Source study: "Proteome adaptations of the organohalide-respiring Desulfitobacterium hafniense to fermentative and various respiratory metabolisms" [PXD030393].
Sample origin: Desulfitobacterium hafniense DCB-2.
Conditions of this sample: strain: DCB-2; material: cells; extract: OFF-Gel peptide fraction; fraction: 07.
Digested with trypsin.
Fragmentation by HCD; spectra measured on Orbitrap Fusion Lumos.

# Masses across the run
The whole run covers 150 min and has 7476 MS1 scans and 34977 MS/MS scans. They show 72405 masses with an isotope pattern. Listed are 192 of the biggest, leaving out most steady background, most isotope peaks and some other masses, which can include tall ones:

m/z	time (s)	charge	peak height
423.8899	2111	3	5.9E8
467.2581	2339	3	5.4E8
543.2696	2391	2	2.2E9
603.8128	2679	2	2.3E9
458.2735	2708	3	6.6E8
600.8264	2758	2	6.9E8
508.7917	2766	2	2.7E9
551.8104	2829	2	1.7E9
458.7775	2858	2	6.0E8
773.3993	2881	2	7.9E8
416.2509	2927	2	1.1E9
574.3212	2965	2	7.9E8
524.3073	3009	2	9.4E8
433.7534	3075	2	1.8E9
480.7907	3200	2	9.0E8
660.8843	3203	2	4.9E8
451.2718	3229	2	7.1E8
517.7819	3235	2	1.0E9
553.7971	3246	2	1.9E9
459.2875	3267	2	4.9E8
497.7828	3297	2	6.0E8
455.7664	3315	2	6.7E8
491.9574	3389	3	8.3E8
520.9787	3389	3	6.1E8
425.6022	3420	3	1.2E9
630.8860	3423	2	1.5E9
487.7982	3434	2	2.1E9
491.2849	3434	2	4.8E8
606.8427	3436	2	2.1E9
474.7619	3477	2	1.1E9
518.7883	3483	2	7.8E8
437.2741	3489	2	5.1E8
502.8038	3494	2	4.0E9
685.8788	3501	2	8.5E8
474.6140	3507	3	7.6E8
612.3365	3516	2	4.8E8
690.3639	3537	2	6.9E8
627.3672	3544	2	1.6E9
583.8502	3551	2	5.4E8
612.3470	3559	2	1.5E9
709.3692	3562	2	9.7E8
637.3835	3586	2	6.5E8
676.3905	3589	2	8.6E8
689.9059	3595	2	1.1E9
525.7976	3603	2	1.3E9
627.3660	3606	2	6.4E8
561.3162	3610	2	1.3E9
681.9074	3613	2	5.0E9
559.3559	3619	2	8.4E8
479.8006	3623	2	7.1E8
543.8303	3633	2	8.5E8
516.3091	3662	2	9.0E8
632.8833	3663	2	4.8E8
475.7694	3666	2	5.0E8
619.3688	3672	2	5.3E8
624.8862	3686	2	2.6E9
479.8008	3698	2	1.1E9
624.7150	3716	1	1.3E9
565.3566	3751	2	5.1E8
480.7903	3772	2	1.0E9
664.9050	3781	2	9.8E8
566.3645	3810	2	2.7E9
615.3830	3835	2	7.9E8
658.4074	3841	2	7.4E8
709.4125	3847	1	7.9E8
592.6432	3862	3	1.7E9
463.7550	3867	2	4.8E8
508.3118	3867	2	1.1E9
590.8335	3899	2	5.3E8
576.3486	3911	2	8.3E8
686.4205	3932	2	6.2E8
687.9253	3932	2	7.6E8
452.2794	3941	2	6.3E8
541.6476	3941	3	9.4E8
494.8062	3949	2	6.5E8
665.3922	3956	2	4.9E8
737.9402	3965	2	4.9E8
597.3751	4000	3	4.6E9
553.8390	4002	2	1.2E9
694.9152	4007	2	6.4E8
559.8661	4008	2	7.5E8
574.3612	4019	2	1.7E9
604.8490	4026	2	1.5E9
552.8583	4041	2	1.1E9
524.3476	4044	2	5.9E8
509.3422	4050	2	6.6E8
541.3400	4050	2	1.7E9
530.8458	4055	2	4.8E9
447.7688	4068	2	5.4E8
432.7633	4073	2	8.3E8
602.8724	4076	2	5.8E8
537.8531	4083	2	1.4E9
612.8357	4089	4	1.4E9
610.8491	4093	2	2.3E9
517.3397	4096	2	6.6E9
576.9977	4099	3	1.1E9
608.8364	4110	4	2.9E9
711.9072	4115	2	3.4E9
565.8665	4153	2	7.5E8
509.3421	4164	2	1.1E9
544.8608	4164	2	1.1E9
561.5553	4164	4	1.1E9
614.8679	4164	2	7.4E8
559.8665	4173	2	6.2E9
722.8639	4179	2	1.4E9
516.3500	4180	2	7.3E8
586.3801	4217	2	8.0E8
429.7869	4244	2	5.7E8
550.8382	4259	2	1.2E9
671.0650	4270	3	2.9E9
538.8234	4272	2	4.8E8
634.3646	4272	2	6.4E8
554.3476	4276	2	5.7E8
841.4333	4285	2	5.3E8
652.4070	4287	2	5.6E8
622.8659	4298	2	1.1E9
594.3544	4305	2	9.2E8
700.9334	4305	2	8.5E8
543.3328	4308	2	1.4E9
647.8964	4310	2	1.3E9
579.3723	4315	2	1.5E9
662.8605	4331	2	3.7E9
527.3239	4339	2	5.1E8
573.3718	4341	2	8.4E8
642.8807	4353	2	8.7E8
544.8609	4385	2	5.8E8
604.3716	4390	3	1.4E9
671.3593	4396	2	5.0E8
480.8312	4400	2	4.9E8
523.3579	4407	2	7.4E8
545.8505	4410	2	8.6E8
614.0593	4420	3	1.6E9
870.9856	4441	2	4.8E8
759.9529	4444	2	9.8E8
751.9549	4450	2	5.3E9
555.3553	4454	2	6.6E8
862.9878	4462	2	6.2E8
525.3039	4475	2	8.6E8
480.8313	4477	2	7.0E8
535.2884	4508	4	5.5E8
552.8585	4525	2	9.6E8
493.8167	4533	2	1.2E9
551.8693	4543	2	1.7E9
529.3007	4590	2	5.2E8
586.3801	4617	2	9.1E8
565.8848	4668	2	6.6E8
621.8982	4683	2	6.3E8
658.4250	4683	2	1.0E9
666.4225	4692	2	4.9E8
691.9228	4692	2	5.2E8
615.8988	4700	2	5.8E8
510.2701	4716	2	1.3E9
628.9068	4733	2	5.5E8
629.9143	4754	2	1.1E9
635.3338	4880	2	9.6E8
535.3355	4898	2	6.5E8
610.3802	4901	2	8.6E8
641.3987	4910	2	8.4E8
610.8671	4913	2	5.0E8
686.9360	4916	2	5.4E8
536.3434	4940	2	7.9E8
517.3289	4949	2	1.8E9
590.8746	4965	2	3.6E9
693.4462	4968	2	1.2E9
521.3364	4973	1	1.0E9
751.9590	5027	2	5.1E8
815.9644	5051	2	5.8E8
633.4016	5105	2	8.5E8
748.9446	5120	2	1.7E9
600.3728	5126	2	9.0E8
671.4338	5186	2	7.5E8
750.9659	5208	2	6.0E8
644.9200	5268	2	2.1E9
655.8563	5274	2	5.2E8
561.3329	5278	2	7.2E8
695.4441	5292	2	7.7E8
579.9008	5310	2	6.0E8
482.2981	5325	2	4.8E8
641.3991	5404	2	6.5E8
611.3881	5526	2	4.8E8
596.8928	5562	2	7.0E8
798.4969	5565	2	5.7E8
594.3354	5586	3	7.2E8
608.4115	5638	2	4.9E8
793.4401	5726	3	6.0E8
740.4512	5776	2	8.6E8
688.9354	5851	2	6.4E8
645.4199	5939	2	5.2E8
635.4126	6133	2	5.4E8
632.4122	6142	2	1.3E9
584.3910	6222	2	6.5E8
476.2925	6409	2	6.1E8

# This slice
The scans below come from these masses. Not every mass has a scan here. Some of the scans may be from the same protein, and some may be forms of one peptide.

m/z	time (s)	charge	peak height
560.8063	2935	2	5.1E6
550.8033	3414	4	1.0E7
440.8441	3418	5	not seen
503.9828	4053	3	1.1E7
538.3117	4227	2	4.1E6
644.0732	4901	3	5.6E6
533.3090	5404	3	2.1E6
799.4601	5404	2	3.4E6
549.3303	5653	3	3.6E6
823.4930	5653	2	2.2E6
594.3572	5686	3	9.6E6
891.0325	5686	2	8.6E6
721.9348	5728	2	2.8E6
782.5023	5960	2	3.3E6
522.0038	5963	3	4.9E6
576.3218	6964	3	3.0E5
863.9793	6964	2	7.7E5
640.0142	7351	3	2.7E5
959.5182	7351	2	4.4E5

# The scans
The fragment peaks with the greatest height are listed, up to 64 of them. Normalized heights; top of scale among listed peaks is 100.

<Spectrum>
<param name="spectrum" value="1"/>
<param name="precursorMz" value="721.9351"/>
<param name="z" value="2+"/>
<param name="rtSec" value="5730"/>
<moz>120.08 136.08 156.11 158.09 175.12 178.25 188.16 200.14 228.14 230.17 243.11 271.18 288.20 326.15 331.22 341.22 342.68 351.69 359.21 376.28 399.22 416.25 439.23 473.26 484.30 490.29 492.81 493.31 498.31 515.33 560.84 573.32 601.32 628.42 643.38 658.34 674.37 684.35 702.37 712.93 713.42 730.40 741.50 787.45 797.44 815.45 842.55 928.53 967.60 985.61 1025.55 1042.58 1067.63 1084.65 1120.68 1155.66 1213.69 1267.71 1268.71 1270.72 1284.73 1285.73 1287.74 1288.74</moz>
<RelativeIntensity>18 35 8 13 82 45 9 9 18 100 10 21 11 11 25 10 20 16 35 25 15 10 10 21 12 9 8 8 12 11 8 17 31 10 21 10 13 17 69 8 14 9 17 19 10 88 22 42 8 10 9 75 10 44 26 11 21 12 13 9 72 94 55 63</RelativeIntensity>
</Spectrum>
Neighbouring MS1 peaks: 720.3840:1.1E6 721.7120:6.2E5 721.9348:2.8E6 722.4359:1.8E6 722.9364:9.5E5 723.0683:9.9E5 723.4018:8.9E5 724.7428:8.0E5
Peaks accounted for:
| m/z | ion |
|---|---|
| 175.12 | y1 |
| 288.20 | y2 |
| 515.33 | y4 |
| 628.42 | y5 |
| 741.50 | y6 |
| 842.55 | y7 |
| 1084.65 | y9 |
| 359.21 | b1 |
| 473.26 | b2 |
| 601.32 | b3 |
| 702.37 | b4 |
| 815.45 | b5 |
| 928.53 | b6 |
| 1042.58 | b7 |
| 1155.66 | b8 |
| 158.09 | y1-NH3 |
| 271.18 | y2-NH3 |
| 498.31 | y4-NH3 |
| 1067.63 | y9-NH3 |
| 684.35 | b4-H2O |
| 797.44 | b5-H2O |
| 1025.55 | b7-NH3 |
| 331.22 | a1 |
| 573.32 | a3 |
| 674.37 | a4 |
| 787.45 | a5 |
| 712.93 | precursor-H2O++ |
| 713.42 | precursor-NH3++ |
| 200.14 | IN-CO internal |
| 228.14 | IN internal |
| 243.11 | NQ internal |
| 341.22 | LIN internal |
| 230.17 | tag ion |
Potential peptides:
1. (tmt)-ENQTLINILR (secure, 99%)
From: Transcriptional regulator, ArsR family (Dhaf_1224, B8G166)

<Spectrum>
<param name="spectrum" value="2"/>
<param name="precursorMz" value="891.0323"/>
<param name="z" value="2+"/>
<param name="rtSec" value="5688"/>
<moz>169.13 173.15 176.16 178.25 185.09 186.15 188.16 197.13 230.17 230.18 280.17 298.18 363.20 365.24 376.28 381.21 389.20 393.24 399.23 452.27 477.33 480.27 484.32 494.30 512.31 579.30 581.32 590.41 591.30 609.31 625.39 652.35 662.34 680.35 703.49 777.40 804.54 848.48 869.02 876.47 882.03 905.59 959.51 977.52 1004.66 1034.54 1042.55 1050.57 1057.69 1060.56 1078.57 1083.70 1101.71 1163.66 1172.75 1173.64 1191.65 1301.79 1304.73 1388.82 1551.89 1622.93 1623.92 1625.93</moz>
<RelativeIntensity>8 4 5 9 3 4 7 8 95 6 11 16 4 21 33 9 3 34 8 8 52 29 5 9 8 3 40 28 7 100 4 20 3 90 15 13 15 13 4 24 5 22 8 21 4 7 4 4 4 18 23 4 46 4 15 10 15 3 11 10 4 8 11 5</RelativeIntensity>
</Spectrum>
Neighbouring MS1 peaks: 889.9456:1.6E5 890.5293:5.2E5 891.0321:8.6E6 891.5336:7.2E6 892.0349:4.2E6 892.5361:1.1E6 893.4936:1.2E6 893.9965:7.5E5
Peaks accounted for:
| m/z | ion |
|---|---|
| 376.28 | y1 |
| 477.33 | y2 |
| 590.41 | y3 |
| 703.49 | y4 |
| 804.54 | y5 |
| 905.59 | y6 |
| 1004.66 | y7 |
| 1101.71 | y8 |
| 1172.75 | y9 |
| 1301.79 | y10 |
| 1388.82 | y11 |
| 393.24 | b1 |
| 480.27 | b2 |
| 609.31 | b3 |
| 680.35 | b4 |
| 777.40 | b5 |
| 876.47 | b6 |
| 977.52 | b7 |
| 1078.57 | b8 |
| 1191.65 | b9 |
| 1304.73 | b10 |
| 1083.70 | y8-H2O |
| 591.30 | b3-H2O |
| 662.34 | b4-H2O |
| 959.51 | b7-H2O |
| 1060.56 | b8-H2O |
| 1173.64 | b9-H2O |
| 365.24 | a1 |
| 452.27 | a2 |
| 581.32 | a3 |
| 652.35 | a4 |
| 848.48 | a6 |
| 1050.57 | a8 |
| 1163.66 | a9 |
| 882.03 | precursor-H2O++ |
| 169.13 | PV-CO internal |
| 197.13 | PV internal |
| 280.17 | PVT-H2O internal |
| 298.18 | PVT internal |
| 399.23 | PVTT internal |
| 512.31 | PVTTL internal |
| 625.39 | PVTTLI internal |
| 230.17 | tag ion |
Potential peptides:
1. (tmt)-YSEAPVTTLITK(tmt) (secure, 99%)
From: Metal-binding protein (Dhaf_4575, B8FWS8)

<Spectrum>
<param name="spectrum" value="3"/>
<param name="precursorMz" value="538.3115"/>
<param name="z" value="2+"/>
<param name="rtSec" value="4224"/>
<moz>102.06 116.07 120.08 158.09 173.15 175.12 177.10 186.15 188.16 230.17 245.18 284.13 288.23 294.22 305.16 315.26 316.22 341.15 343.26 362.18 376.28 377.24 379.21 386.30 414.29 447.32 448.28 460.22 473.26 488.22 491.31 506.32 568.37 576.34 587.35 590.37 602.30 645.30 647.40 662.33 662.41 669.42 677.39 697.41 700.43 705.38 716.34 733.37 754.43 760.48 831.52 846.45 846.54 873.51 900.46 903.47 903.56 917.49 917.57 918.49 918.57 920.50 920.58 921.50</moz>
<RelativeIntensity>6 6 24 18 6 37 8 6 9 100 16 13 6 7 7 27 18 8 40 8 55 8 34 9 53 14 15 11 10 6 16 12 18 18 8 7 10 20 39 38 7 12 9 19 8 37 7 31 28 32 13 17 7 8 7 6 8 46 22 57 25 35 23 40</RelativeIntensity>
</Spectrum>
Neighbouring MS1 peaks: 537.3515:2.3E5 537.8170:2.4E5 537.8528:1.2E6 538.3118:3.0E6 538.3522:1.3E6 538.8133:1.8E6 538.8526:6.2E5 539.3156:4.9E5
Peaks accounted for:
| m/z | ion |
|---|---|
| 175.12 | y1 |
| 379.21 | y3 |
| 662.33 | y6 |
| 733.37 | y7 |
| 343.26 | b1 |
| 414.29 | b2 |
| 568.37 | b4 |
| 697.41 | b5 |
| 754.43 | b6 |
| 158.09 | y1-NH3 |
| 305.16 | y2-NH3 |
| 362.18 | y3-NH3 |
| 645.30 | y6-NH3 |
| 716.34 | y7-NH3 |
| 315.26 | a1 |
| 386.30 | a2 |
| 669.42 | a5 |
| 284.13 | PGE internal |
| 341.15 | PGEG internal |
| 488.22 | PGEGF internal |
| 102.06 | imm E |
| 120.08 | imm F |
| 230.17 | tag ion |
Potential peptides:
1. (tmt)-LAPGEGFR (probable, 85%)
From: Peptidase C39-like domain-containing protein (Dhaf_4029, B8FT23)

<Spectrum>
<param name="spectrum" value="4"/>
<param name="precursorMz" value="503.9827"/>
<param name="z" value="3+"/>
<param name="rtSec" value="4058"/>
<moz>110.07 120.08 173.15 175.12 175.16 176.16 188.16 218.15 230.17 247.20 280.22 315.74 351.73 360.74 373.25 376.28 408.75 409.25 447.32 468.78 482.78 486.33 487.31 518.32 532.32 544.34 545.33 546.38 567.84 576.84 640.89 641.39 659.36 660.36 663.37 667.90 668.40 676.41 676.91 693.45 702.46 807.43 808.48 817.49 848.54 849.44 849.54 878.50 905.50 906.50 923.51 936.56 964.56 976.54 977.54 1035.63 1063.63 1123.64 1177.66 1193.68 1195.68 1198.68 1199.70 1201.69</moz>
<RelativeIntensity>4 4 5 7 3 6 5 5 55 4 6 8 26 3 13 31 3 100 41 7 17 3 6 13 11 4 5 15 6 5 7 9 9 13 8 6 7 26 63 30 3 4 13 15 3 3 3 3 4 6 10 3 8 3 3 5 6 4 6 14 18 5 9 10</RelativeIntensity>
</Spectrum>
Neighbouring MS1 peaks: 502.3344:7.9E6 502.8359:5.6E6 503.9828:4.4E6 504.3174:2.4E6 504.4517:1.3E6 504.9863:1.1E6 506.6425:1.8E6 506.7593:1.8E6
Peaks accounted for:
| m/z | ion |
|---|---|
| 376.28 | y1 |
| 447.32 | y2 |
| 546.38 | y3 |
| 693.45 | y4 |
| 808.48 | y5 |
| 923.51 | y6 |
| 702.46 | b2 |
| 351.73 | b2++ |
| 817.49 | b3 |
| 409.25 | b3++ |
| 964.56 | b4 |
| 482.78 | b4++ |
| 1063.63 | b5 |
| 532.32 | b5++ |
| 567.84 | b6++ |
| 905.50 | y6-H2O |
| 936.56 | a4 |
| 1035.63 | a5 |
| 120.08 | imm F |
| 230.17 | tag ion |
Potential peptides:
1. (tmt)-K(tmt)DDFVAK(tmt) (secure, 99%)
From: Metal-binding protein (Dhaf_4575, B8FWS8)

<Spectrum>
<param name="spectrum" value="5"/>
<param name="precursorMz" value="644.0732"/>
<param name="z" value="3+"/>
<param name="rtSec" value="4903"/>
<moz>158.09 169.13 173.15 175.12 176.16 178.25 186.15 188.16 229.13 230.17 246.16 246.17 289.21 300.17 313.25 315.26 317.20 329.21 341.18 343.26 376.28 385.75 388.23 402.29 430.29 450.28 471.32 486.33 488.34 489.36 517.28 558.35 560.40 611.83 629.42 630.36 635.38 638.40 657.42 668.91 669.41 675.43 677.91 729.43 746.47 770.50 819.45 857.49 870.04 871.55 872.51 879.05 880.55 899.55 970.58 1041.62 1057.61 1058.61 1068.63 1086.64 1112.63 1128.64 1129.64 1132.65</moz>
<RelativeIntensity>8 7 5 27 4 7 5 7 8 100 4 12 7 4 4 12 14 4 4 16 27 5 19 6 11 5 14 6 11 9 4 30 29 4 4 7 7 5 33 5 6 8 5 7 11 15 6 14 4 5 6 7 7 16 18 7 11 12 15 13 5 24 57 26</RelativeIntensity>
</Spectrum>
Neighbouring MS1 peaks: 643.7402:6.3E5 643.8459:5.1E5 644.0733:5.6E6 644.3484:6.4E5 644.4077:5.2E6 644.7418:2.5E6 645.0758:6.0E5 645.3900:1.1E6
Peaks accounted for: -
Potential peptides: not identified
Several fragments fit a peptide of similar m/z: (tmt)-SLQVIEAAAR/2 at m/z 643.89, with y1 175.12, y2 246.16, y4 388.23, b2 430.29, y5 517.28, b3 558.35, y6 630.36, b4 657.42, y7 729.43, b5 770.50, b6 899.55, b7 970.58, b8 1041.62

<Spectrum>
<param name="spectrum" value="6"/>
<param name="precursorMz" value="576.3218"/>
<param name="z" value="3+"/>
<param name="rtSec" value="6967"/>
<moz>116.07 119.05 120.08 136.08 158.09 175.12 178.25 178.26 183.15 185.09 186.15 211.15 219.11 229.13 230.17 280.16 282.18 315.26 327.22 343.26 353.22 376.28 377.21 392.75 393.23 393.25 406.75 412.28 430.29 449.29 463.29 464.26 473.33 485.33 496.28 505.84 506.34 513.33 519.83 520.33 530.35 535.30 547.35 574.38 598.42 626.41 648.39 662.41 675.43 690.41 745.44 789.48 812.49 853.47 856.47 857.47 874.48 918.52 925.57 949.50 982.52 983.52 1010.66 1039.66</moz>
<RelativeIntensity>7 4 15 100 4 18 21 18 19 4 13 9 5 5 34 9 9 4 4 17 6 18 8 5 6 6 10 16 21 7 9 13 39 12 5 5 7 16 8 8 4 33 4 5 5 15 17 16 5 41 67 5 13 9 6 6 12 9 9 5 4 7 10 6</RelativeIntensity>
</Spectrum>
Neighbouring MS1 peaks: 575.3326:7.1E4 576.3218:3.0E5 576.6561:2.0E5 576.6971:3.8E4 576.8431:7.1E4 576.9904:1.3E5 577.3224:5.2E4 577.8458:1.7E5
Peaks accounted for:
| m/z | ion |
|---|---|
| 175.12 | y1 |
| 393.23 | y3 |
| 464.26 | y4 |
| 535.30 | y5 |
| 648.39 | y6 |
| 745.44 | y7 |
| 874.48 | y8 |
| 343.26 | b1 |
| 430.29 | b2 |
| 690.41 | b4 |
| 853.47 | b5 |
| 982.52 | b6 |
| 158.09 | y1-NH3 |
| 229.13 | y2-NH3 |
| 856.47 | y8-H2O |
| 412.28 | b2-H2O |
| 513.33 | b3-CH4SO |
| 626.41 | b4-CH4SO |
| 789.48 | b5-CH4SO |
| 918.52 | b6-CH4SO |
| 315.26 | a1 |
| 662.41 | a4 |
| 183.15 | PL-CO internal |
| 211.15 | PL internal |
| 219.11 | AF internal |
| 282.18 | PLA internal |
| 353.22 | PLAA internal |
| 120.08 | imm F |
| 136.08 | imm Y |
| 230.17 | tag ion |
| 857.47 | y8-H2O isotope |
Potential peptides:
1. (tmt)-LSM(ox)LYEPLAAFAR (secure, 99%)
From: Peptidase C39-like domain-containing protein (Dhaf_4029, B8FT23)

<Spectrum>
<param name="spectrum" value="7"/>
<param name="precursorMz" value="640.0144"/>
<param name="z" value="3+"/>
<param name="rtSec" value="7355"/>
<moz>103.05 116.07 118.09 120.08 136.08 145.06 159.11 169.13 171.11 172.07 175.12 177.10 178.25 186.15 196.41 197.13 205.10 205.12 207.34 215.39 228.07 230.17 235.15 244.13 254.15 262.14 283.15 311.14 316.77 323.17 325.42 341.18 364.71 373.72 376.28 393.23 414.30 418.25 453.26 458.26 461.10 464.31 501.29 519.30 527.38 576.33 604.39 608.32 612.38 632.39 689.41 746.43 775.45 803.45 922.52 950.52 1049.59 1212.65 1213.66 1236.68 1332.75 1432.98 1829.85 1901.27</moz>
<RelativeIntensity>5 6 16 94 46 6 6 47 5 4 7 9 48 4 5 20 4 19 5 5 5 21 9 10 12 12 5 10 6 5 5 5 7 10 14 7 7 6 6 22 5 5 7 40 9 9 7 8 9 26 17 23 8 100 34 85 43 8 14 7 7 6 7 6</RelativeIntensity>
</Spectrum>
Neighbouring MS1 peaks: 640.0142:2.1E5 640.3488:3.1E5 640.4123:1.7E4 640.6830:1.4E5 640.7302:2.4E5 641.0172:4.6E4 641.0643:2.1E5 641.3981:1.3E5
Peaks accounted for:
| m/z | ion |
|---|---|
| 118.09 | y1 |
| 205.12 | y2 |
| 262.14 | y3 |
| 458.26 | y5 |
| 418.25 | b2 |
| 519.30 | b3 |
| 632.39 | b4 |
| 689.41 | b5 |
| 746.43 | b6 |
| 803.45 | b7 |
| 950.52 | b8 |
| 1049.59 | b9 |
| 1212.65 | b10 |
| 244.13 | y3-H2O |
| 501.29 | b3-H2O |
| 604.39 | a4 |
| 775.45 | a7 |
| 922.52 | a8 |
| 145.06 | GS internal |
| 169.13 | PV-CO internal |
| 171.11 | LG internal |
| 172.07 | GGG internal |
| 177.10 | GF-CO internal |
| 197.13 | PV internal |
| 205.10 | GF internal |
| 254.15 | PVG internal |
| 283.15 | YF-CO internal |
| 311.14 | YF internal |
| 341.18 | PVGS internal |
| 120.08 | imm F |
| 136.08 | imm Y |
| 230.17 | tag ion |
Potential peptides:
1. (tmt)-TSTLGGGFVYFTPVGSV (secure, 99%)
From: Peptidase C39-like domain-containing protein (Dhaf_4029, B8FT23)

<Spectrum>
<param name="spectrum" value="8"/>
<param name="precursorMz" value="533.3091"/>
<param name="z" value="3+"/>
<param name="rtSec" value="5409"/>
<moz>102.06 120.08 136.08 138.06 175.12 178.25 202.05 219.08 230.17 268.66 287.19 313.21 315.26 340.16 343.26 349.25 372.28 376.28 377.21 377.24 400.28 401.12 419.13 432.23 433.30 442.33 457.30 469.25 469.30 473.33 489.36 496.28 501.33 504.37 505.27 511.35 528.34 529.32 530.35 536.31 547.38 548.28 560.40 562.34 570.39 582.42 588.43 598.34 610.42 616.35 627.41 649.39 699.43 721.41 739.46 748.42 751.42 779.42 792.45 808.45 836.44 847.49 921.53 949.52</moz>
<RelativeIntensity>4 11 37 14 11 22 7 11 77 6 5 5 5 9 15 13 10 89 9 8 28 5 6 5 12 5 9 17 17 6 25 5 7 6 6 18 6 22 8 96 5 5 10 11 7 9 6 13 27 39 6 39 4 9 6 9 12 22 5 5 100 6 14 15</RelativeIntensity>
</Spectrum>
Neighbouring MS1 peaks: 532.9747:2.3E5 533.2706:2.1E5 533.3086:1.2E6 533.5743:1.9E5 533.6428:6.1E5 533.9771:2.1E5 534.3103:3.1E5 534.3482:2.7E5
Peaks accounted for:
| m/z | ion |
|---|---|
| 376.28 | y1 |
| 536.31 | y2 |
| 268.66 | y2++ |
| 649.39 | y3 |
| 287.19 | b1 |
| 400.28 | b2 |
| 529.32 | b3 |
| 616.35 | b4 |
| 779.42 | b5 |
| 836.44 | b6 |
| 949.52 | b7 |
| 598.34 | b4-H2O |
| 372.28 | a2 |
| 501.33 | a3 |
| 751.42 | a5 |
| 808.45 | a6 |
| 921.53 | a7 |
| 102.06 | imm E |
| 136.08 | imm Y |
| 230.17 | tag ion |
Potential peptides:
1. (tmt)-GLESYGIIC(cam)K(tmt) (secure, 99%)
From: Metal-binding protein (Dhaf_4575, B8FWS8)

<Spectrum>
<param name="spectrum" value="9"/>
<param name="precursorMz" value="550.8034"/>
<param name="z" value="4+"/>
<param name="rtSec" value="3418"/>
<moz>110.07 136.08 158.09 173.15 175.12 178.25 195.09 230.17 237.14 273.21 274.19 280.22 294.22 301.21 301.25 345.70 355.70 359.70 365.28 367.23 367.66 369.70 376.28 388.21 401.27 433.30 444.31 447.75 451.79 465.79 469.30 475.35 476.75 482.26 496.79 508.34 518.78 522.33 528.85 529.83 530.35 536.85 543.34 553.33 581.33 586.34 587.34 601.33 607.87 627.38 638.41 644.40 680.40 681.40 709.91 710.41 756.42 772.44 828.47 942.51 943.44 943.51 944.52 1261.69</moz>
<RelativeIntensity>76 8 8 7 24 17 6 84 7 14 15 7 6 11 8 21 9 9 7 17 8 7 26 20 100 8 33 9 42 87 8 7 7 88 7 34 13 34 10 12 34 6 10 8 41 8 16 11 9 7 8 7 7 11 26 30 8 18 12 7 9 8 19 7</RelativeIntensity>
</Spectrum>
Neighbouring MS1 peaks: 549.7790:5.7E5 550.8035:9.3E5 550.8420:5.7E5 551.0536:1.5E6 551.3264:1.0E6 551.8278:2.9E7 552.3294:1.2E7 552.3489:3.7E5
Peaks accounted for:
| m/z | ion |
|---|---|
| 376.28 | y1 |
| 433.30 | y2 |
| 530.35 | y3 |
| 444.31 | y4++ |
| 367.23 | b1 |
| 482.26 | b2 |
| 581.33 | b3 |
| 359.70 | b4++ |
| 388.21 | b5++ |
| 1261.69 | y7-NH3 |
| 553.33 | a3 |
| 110.07 | imm H |
| 230.17 | tag ion |
Potential peptides:
1. (tmt)-HDVHGFEM(ox)DK(tmt)PGK(tmt) (secure, 99%)
From: Molybdopterin-guanine dinucleotide biosynthesis protein B (Dhaf_4097, B8FTL4)

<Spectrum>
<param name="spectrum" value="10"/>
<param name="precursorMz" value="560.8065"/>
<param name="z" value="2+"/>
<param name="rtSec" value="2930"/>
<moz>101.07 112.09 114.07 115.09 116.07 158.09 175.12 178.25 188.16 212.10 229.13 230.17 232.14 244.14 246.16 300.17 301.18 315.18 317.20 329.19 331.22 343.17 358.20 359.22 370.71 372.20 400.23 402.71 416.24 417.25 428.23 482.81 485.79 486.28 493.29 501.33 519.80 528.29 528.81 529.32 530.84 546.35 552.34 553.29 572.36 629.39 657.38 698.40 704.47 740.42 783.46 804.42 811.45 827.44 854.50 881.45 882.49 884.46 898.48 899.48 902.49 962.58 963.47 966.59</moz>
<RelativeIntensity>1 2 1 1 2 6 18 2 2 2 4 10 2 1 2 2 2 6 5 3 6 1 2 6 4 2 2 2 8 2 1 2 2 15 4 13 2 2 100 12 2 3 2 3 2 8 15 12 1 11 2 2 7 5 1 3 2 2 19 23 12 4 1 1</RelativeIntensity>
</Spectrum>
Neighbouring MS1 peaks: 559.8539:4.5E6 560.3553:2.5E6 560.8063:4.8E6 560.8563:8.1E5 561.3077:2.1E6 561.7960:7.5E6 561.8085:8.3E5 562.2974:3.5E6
Peaks accounted for:
| m/z | ion |
|---|---|
| 175.12 | y1 |
| 246.16 | y2 |
| 317.20 | y3 |
| 359.22 | b1 |
| 416.24 | b2 |
| 529.32 | b3 |
| 657.38 | b4 |
| 804.42 | b5 |
| 158.09 | y1-NH3 |
| 229.13 | y2-NH3 |
| 300.17 | y3-NH3 |
| 400.23 | y4-CH4SO |
| 528.29 | y5-CH4SO |
| 698.40 | y7-CH4SO |
| 740.42 | b5-CH4SO |
| 811.45 | b6-CH4SO |
| 882.49 | b7-CH4SO |
| 331.22 | a1 |
| 501.33 | a3 |
| 629.39 | a4 |
| 528.81 | precursor-CH4SO++ |
| 101.07 | imm Q |
| 112.09 | imm R-NH3 |
| 230.17 | tag ion |
Potential peptides:
1. (tmt)-EGIQM(ox)AAR (secure, 99%)
From: 23S rRNA (guanine(745)-N(1))-methyltransferase N-terminal domain-containing protein (Dhaf_0279, B8G0S8)

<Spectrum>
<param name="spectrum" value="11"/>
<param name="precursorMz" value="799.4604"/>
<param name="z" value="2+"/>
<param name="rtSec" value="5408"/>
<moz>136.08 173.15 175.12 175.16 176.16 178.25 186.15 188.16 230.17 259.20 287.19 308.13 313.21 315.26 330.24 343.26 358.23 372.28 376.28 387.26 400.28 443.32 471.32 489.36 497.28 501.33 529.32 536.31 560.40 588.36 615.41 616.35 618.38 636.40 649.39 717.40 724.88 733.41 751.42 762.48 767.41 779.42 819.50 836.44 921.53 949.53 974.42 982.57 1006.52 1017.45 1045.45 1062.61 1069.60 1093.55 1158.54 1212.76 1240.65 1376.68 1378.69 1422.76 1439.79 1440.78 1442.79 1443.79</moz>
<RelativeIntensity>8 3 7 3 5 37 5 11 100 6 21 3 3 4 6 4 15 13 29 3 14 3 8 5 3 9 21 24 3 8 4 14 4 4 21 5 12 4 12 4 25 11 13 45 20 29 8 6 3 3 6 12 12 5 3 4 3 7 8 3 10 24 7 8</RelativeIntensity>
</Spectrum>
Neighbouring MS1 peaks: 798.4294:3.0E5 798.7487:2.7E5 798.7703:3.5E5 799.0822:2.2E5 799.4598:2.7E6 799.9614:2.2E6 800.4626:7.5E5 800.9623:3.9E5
Same neutral mass as scan 8, at another charge and at about the same time. Shared peaks include that scan's b3, b4, b5, b6, b7, y1, y2 and y3.
Peaks accounted for:
| m/z | ion |
|---|---|
| 376.28 | y1 |
| 536.31 | y2 |
| 649.39 | y3 |
| 762.48 | y4 |
| 819.50 | y5 |
| 982.57 | y6 |
| 1069.60 | y7 |
| 287.19 | b1 |
| 400.28 | b2 |
| 529.32 | b3 |
| 616.35 | b4 |
| 779.42 | b5 |
| 836.44 | b6 |
| 949.53 | b7 |
| 1062.61 | b8 |
| 259.20 | a1 |
| 372.28 | a2 |
| 501.33 | a3 |
| 588.36 | a4 |
| 751.42 | a5 |
| 921.53 | a7 |
| 308.13 | SYG internal |
| 136.08 | imm Y |
| 230.17 | tag ion |
Potential peptides:
1. (tmt)-GLESYGIIC(cam)K(tmt) (secure, 99%)
From: Metal-binding protein (Dhaf_4575, B8FWS8)

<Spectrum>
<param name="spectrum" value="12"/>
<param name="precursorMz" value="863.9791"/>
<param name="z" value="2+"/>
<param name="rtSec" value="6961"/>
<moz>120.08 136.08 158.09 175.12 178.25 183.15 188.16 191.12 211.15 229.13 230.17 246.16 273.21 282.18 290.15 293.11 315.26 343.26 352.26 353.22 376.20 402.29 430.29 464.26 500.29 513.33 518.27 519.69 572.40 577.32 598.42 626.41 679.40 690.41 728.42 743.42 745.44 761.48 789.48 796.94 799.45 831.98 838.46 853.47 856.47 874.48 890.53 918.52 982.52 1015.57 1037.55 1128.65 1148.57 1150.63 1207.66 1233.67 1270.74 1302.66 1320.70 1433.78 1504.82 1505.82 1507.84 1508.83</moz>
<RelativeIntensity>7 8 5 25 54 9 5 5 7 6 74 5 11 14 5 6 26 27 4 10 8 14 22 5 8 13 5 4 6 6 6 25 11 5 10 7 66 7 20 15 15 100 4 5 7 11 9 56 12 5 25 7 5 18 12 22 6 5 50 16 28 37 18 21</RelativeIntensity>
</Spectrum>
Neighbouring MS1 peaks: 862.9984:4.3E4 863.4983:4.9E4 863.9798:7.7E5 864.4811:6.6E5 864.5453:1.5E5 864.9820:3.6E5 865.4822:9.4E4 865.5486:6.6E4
Same neutral mass as scan 6, in a different charge state and at about the same time. Shared peaks include that scan's b2, b4, b5, b6, y1, y4, y7 and y8.
Peaks accounted for:
| m/z | ion |
|---|---|
| 175.12 | y1 |
| 246.16 | y2 |
| 464.26 | y4 |
| 745.44 | y7 |
| 874.48 | y8 |
| 1037.55 | y9 |
| 1150.63 | y10 |
| 343.26 | b1 |
| 430.29 | b2 |
| 577.32 | b3 |
| 690.41 | b4 |
| 853.47 | b5 |
| 982.52 | b6 |
| 158.09 | y1-NH3 |
| 229.13 | y2-NH3 |
| 376.20 | y3-NH3 |
| 518.27 | y5-NH3 |
| 728.42 | y7-NH3 |
| 856.47 | y8-H2O |
| 1233.67 | y11-CH4SO |
| 1320.70 | y12-CH4SO |
| 513.33 | b3-CH4SO |
| 626.41 | b4-CH4SO |
| 789.48 | b5-CH4SO |
| 918.52 | b6-CH4SO |
| 1015.57 | b7-CH4SO |
| 1270.74 | b10-CH4SO |
| 315.26 | a1 |
| 402.29 | a2 |
| 831.98 | precursor-CH4SO++ |
| 282.18 | PLA internal |
| 290.15 | AAF internal |
| 353.22 | PLAA internal |
| 500.29 | PLAAF internal |
| 120.08 | imm F |
| 136.08 | imm Y |
| 230.17 | tag ion |
Potential peptides:
1. (tmt)-LSM(ox)LYEPLAAFAR (secure, 99%)
From: Peptidase C39-like domain-containing protein (Dhaf_4029, B8FT23)

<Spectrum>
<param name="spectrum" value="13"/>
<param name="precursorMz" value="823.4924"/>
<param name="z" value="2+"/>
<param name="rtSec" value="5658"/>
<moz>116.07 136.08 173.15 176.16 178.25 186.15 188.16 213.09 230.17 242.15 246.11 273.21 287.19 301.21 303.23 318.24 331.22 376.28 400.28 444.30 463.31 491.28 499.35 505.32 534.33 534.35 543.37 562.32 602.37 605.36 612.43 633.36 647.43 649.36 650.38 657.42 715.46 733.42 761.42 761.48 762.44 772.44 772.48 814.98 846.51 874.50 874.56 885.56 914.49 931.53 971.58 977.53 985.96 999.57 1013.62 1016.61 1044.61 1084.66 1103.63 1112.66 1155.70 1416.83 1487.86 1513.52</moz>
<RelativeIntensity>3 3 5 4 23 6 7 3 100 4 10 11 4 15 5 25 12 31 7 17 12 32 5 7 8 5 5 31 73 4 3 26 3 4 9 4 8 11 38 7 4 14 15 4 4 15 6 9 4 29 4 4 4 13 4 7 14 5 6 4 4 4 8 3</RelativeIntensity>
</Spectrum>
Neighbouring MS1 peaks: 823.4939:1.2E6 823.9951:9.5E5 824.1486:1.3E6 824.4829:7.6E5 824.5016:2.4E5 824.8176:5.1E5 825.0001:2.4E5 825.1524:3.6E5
Peaks accounted for:
| m/z | ion |
|---|---|
| 376.28 | y1 |
| 505.32 | y2 |
| 602.37 | y3 |
| 715.46 | y4 |
| 772.48 | y5 |
| 885.56 | y6 |
| 1013.62 | y7 |
| 1084.66 | y8 |
| 1155.70 | y9 |
| 301.21 | b1 |
| 491.28 | b2 |
| 562.32 | b3 |
| 633.36 | b4 |
| 761.42 | b5 |
| 874.50 | b6 |
| 931.53 | b7 |
| 1044.61 | b8 |
| 914.49 | b7-NH3 |
| 273.21 | a1 |
| 534.33 | a3 |
| 605.36 | a4 |
| 733.42 | a5 |
| 846.51 | a6 |
| 1016.61 | a8 |
| 814.98 | precursor-NH3++ |
| 242.15 | QL internal |
| 230.17 | tag ion |
Potential peptides:
1. (tmt)-AW(kyn)AAQLGLPEK(tmt) (probable, 90%)
From: NH(3)-dependent NAD(+) synthetase (nadE, B8FWX5)

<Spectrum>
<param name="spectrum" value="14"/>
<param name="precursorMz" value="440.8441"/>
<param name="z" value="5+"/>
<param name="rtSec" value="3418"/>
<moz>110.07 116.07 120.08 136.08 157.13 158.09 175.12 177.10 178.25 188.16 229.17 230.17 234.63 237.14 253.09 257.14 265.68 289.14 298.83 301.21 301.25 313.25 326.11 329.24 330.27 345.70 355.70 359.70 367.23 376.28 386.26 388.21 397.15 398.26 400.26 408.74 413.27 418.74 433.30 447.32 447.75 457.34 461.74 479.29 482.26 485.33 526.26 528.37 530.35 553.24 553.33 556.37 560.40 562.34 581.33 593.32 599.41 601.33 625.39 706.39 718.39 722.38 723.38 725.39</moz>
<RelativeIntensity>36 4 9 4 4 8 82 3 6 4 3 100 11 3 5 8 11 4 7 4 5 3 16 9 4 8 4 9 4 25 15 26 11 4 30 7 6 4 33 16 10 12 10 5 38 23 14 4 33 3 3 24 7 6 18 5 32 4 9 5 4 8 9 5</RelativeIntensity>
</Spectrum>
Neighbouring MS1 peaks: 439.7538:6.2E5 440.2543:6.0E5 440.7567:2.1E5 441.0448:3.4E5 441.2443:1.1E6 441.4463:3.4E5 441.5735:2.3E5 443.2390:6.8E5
Same neutral mass as scan 9, in a different charge state and at about the same time. Shared peaks include scan 9's b1, b2, b3, b4++, b5++, y1, y2 and y3.
Peaks accounted for:
| m/z | ion |
|---|---|
| 376.28 | y1 |
| 433.30 | y2 |
| 530.35 | y3 |
| 265.68 | y3++ |
| 367.23 | b1 |
| 482.26 | b2 |
| 581.33 | b3 |
| 718.39 | b4 |
| 359.70 | b4++ |
| 388.21 | b5++ |
| 461.74 | b6++ |
| 526.26 | b7++ |
| 553.33 | a3 |
| 110.07 | imm H |
| 120.08 | imm F |
| 230.17 | tag ion |
Potential peptides:
1. (tmt)-HDVHGFEM(ox)DK(tmt)PGK(tmt) (secure, 99%)
From: Molybdopterin-guanine dinucleotide biosynthesis protein B (Dhaf_4097, B8FTL4)

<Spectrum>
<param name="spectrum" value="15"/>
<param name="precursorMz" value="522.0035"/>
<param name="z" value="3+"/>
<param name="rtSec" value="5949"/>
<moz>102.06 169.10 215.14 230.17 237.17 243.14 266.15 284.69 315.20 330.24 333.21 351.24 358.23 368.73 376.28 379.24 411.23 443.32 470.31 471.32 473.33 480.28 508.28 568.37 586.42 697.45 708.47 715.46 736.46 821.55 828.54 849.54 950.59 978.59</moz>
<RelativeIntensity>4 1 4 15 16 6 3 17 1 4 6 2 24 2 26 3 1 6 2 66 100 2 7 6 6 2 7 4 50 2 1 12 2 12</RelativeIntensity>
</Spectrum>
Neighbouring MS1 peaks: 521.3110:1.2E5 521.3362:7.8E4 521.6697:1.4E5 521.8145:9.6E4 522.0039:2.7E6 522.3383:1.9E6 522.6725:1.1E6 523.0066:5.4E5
Peaks accounted for:
| m/z | ion |
|---|---|
| 376.28 | y1 |
| 473.33 | y2 |
| 237.17 | y2++ |
| 586.42 | y3 |
| 715.46 | y4 |
| 828.54 | y5 |
| 358.23 | b1 |
| 471.32 | b2 |
| 568.37 | b3 |
| 736.46 | b5 |
| 849.54 | b6 |
| 978.59 | b7 |
| 697.45 | y4-H2O |
| 330.24 | a1 |
| 443.32 | a2 |
| 708.47 | a5 |
| 821.55 | a6 |
| 950.59 | a7 |
| 169.10 | PA internal |
| 215.14 | LE-CO internal |
| 243.14 | LE internal |
| 266.15 | PPA internal |
| 379.24 | LPPA internal |
| 411.23 | PALE internal |
| 508.28 | PPALE internal |
| 102.06 | imm E |
| 230.17 | tag ion |
Potential peptides:
1. (tmt)-QLPPALELPK(tmt) (secure, 99%)
From: NH(3)-dependent NAD(+) synthetase (nadE, B8FWX5)

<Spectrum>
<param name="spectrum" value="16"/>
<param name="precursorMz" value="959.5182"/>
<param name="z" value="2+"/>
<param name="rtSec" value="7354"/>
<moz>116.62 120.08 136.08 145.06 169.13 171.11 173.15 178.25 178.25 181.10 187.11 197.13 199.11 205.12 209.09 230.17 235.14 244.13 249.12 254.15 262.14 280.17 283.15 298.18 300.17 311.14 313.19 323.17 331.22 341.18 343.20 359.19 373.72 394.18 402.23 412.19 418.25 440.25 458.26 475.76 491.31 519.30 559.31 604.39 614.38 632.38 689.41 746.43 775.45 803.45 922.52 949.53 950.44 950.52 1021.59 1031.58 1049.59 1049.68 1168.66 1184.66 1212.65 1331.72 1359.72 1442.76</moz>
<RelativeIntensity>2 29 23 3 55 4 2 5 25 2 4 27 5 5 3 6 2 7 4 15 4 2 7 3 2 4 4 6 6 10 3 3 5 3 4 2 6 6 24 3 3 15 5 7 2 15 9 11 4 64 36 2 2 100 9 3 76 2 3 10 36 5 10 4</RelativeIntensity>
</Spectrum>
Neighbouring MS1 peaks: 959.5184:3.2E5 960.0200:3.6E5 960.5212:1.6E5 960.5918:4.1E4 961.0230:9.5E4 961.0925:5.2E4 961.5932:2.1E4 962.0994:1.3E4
The same neutral mass as scan 7, at another charge and at about the same time. The peaks in common include scan 7's b6, b7, b8, b9, b10, y2, y3 and y5.
Peaks accounted for:
| m/z | ion |
|---|---|
| 205.12 | y2 |
| 262.14 | y3 |
| 458.26 | y5 |
| 559.31 | y6 |
| 331.22 | b1 |
| 418.25 | b2 |
| 519.30 | b3 |
| 632.38 | b4 |
| 689.41 | b5 |
| 746.43 | b6 |
| 803.45 | b7 |
| 950.52 | b8 |
| 1049.59 | b9 |
| 1212.65 | b10 |
| 1359.72 | b11 |
| 187.11 | y2-H2O |
| 244.13 | y3-H2O |
| 343.20 | y4-H2O |
| 440.25 | y5-H2O |
| 614.38 | b4-H2O |
| 1031.58 | b9-H2O |
| 1442.76 | b12-H2O |
| 491.31 | a3 |
| 604.39 | a4 |
| 775.45 | a7 |
| 922.52 | a8 |
| 1021.59 | a9 |
| 1184.66 | a10 |
| 1331.72 | a11 |
| 145.06 | GS internal |
| 169.13 | PV-CO internal |
| 171.11 | LG internal |
| 181.10 | TP-H2O internal |
| 197.13 | PV internal |
| 199.11 | TP internal |
| 249.12 | FT internal |
| 254.15 | PVG internal |
| 280.17 | TPV-H2O internal |
| 283.15 | YF-CO internal |
| 298.18 | TPV internal |
| 311.14 | YF internal |
| 341.18 | PVGS internal |
| 359.19 | STLG internal |
| 394.18 | YFT-H2O internal |
| 412.19 | YFT internal |
| 120.08 | imm F |
| 136.08 | imm Y |
| 230.17 | tag ion |
Potential peptides:
1. (tmt)-TSTLGGGFVYFTPVGSV (secure, 99%)
From: Peptidase C39-like domain-containing protein (Dhaf_4029, B8FT23)

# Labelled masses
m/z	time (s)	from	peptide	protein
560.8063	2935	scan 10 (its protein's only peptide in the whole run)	(tmt)-EGIQM(ox)AAR	23S rRNA (guanine(745)-N(1))-methyltransferase N-terminal domain-containing protein (B8G0S8) (rests on one peptide)
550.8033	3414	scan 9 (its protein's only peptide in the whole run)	(tmt)-HDVHGFEM(ox)DK(tmt)PGK(tmt)	Molybdopterin-guanine dinucleotide biosynthesis protein B (B8FTL4) (rests on one peptide)
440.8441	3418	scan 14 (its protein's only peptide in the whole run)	(tmt)-HDVHGFEM(ox)DK(tmt)PGK(tmt)	Molybdopterin-guanine dinucleotide biosynthesis protein B (B8FTL4) (rests on one peptide)
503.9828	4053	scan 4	(tmt)-K(tmt)DDFVAK(tmt)	Metal-binding protein (B8FWS8)
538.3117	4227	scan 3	(tmt)-LAPGEGFR	Peptidase C39-like domain-containing protein (B8FT23)
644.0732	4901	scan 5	not assigned	-
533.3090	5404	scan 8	(tmt)-GLESYGIIC(cam)K(tmt)	Metal-binding protein (B8FWS8)
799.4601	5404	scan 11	(tmt)-GLESYGIIC(cam)K(tmt)	Metal-binding protein (B8FWS8)
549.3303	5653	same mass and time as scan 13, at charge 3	(tmt)-AW(kyn)AAQLGLPEK(tmt)	nadE
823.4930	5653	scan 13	(tmt)-AW(kyn)AAQLGLPEK(tmt)	nadE
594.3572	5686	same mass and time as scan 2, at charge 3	(tmt)-YSEAPVTTLITK(tmt)	Metal-binding protein (B8FWS8)
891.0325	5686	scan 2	(tmt)-YSEAPVTTLITK(tmt)	Metal-binding protein (B8FWS8)
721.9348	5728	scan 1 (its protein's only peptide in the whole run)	(tmt)-ENQTLINILR	Transcriptional regulator, ArsR family (B8G166) (rests on one peptide)
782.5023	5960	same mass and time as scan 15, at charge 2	(tmt)-QLPPALELPK(tmt)	nadE
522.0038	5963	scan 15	(tmt)-QLPPALELPK(tmt)	nadE
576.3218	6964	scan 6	(tmt)-LSM(ox)LYEPLAAFAR	Peptidase C39-like domain-containing protein (B8FT23)
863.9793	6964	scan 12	(tmt)-LSM(ox)LYEPLAAFAR	Peptidase C39-like domain-containing protein (B8FT23)
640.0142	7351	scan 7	(tmt)-TSTLGGGFVYFTPVGSV	Peptidase C39-like domain-containing protein (B8FT23)
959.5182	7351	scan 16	(tmt)-TSTLGGGFVYFTPVGSV	Peptidase C39-like domain-containing protein (B8FT23)

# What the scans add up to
- Scans 2, 4, 8 and 11: 3 peptides of Metal-binding protein (Dhaf_4575, B8FWS8). These scans cover residues 48-54, 111-120 and 179-190 of its 218 residues.
- Scans 3, 6, 7, 12 and 16: 3 peptides of Peptidase C39-like domain-containing protein (Dhaf_4029, B8FT23). These scans cover residues 58-65, 91-103 and 197-213 of its 213 residues.
- Scans 13 and 15: 2 peptides of NH(3)-dependent NAD(+) synthetase (nadE, B8FWX5). These scans cover residues 176-186 and 242-251 of its 255 residues.